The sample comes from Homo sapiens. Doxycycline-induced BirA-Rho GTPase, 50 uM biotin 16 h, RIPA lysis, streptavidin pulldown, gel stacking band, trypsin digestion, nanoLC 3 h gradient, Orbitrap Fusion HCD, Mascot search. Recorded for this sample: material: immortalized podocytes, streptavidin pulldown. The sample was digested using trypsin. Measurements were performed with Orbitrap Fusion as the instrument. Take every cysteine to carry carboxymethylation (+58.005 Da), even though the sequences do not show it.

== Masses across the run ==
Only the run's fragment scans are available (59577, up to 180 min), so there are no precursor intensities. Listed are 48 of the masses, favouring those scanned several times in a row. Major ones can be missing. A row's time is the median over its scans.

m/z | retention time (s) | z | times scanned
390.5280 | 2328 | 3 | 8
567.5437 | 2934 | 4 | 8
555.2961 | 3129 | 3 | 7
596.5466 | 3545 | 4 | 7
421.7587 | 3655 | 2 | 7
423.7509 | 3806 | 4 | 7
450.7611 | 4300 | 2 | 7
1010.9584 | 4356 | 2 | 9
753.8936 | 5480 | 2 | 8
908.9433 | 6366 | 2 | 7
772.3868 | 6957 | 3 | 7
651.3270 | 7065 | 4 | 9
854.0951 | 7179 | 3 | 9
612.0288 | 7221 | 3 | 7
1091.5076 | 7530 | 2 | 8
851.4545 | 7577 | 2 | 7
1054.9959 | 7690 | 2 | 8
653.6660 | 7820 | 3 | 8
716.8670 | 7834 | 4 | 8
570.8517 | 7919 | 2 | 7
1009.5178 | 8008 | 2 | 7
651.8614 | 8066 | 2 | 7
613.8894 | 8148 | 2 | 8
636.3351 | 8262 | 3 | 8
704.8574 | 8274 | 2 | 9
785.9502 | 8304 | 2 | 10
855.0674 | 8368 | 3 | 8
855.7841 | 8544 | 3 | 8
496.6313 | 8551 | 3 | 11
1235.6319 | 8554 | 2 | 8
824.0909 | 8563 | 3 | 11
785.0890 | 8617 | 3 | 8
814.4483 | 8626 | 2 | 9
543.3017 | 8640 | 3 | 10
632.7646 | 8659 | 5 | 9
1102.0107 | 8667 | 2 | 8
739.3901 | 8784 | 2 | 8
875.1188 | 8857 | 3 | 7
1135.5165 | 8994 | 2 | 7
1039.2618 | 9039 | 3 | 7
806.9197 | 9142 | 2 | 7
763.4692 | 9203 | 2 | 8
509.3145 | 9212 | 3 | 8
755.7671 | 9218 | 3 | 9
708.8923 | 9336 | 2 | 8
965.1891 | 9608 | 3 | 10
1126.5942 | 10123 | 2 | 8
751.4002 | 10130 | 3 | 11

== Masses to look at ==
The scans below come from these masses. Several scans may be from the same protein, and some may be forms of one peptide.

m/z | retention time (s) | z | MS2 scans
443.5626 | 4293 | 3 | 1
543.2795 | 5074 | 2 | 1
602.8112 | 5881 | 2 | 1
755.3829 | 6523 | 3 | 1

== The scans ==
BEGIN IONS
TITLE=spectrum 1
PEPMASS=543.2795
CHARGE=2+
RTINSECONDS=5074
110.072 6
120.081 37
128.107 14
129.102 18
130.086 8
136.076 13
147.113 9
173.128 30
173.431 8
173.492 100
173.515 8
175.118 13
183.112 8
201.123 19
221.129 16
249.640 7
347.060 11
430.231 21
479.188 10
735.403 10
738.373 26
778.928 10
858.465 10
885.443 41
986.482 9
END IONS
Sequence: VTFGYEELK 0.99
Source protein: Serine protease FAM111A (FAM111A, Q96PZ2)
Fragment ions:
ion	m/z
y1	147.113
y6	738.373
y7	885.443
y8	986.482
b2	201.123
y1-H2O	129.102
y1-NH3	130.086
b2-H2O	183.112
a2	173.128
imm. F	120.081
imm. Y	136.076

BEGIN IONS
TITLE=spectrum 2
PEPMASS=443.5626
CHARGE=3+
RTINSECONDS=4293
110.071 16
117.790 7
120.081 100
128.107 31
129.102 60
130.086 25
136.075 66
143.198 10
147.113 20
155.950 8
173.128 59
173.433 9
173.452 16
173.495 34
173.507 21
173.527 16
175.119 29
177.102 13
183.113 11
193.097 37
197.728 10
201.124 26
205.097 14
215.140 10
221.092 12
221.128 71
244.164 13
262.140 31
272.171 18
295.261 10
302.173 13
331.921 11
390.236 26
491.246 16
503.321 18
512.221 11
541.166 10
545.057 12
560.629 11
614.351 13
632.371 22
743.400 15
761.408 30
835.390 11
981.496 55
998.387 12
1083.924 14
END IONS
Relative to scan 1, the neutral mass is about 243.12 Da heavier. Shared peaks include scan 1's b2 and y1. Moved by the same mass: scan 1's y6 to 981.496 (y8 here).
Sequence: VTFGYEELKDK 0.99
Source protein: Serine protease FAM111A (FAM111A, Q96PZ2)
Fragment ions:
ion	m/z
y1	147.113
y2	262.140
y3	390.236
y4	503.321
y5	632.371
y6	761.408
y8	981.496
y8²⁺	491.246
b2	201.124
y1-H2O	129.102
y1-NH3	130.086
y5-H2O	614.351
y6-H2O	743.400
b2-H2O	183.113
a2	173.128
int FG-CO	177.102
int GY-CO	193.097
int FG	205.097
int GY	221.092
imm. F	120.081
imm. Y	136.075

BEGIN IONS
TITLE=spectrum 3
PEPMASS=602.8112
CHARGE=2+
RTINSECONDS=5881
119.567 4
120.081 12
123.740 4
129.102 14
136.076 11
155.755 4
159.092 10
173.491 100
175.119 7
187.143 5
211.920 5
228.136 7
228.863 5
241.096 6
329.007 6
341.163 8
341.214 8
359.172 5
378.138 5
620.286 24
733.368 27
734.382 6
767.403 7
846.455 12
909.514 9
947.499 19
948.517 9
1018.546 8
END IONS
Sequence: WATIIGQCVR 0.99
Source protein: Serine protease FAM111A (FAM111A, Q96PZ2)
Fragment ions:
ion	m/z
y1	175.119
y5	620.286
y6	733.368
y7	846.455
y8	947.499
y9	1018.546
b3	359.172
b3-H2O	341.163
imm. W	159.092

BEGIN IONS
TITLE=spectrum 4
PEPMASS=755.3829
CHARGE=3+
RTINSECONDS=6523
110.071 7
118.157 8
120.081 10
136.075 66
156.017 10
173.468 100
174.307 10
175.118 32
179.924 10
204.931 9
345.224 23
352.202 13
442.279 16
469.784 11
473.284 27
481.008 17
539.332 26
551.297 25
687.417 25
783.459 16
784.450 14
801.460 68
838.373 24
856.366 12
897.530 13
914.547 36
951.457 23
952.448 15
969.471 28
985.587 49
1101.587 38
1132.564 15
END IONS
Sequence: LTHSENSSLYM(ox)ALNTLQAVR 0.99
Source protein: Serine protease FAM111A (FAM111A, Q96PZ2)
Fragment ions:
ion	m/z
y1	175.118
y3	345.224
y4	473.284
y6	687.417
y7	801.460
y8	914.547
y9	985.587
b3	352.202
b8	856.366
b9	969.471
y7-H2O	783.459
y8-NH3	897.530
b8-H2O	838.373
b9-H2O	951.457
b9-NH3	952.448
imm. H	110.071
imm. Y	136.075

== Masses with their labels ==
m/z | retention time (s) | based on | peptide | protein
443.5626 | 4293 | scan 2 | VTFGYEELKDK | FAM111A
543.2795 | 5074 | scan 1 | VTFGYEELK | FAM111A
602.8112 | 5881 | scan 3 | WATIIGQCVR | FAM111A
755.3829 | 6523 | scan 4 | LTHSENSSLYM(ox)ALNTLQAVR | FAM111A

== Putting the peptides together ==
- Scans 1, 2, 3 and 4: 4 peptides of Serine protease FAM111A (FAM111A, Q96PZ2). These scans cover residues 96-115 and 400-420 of its 611 residues.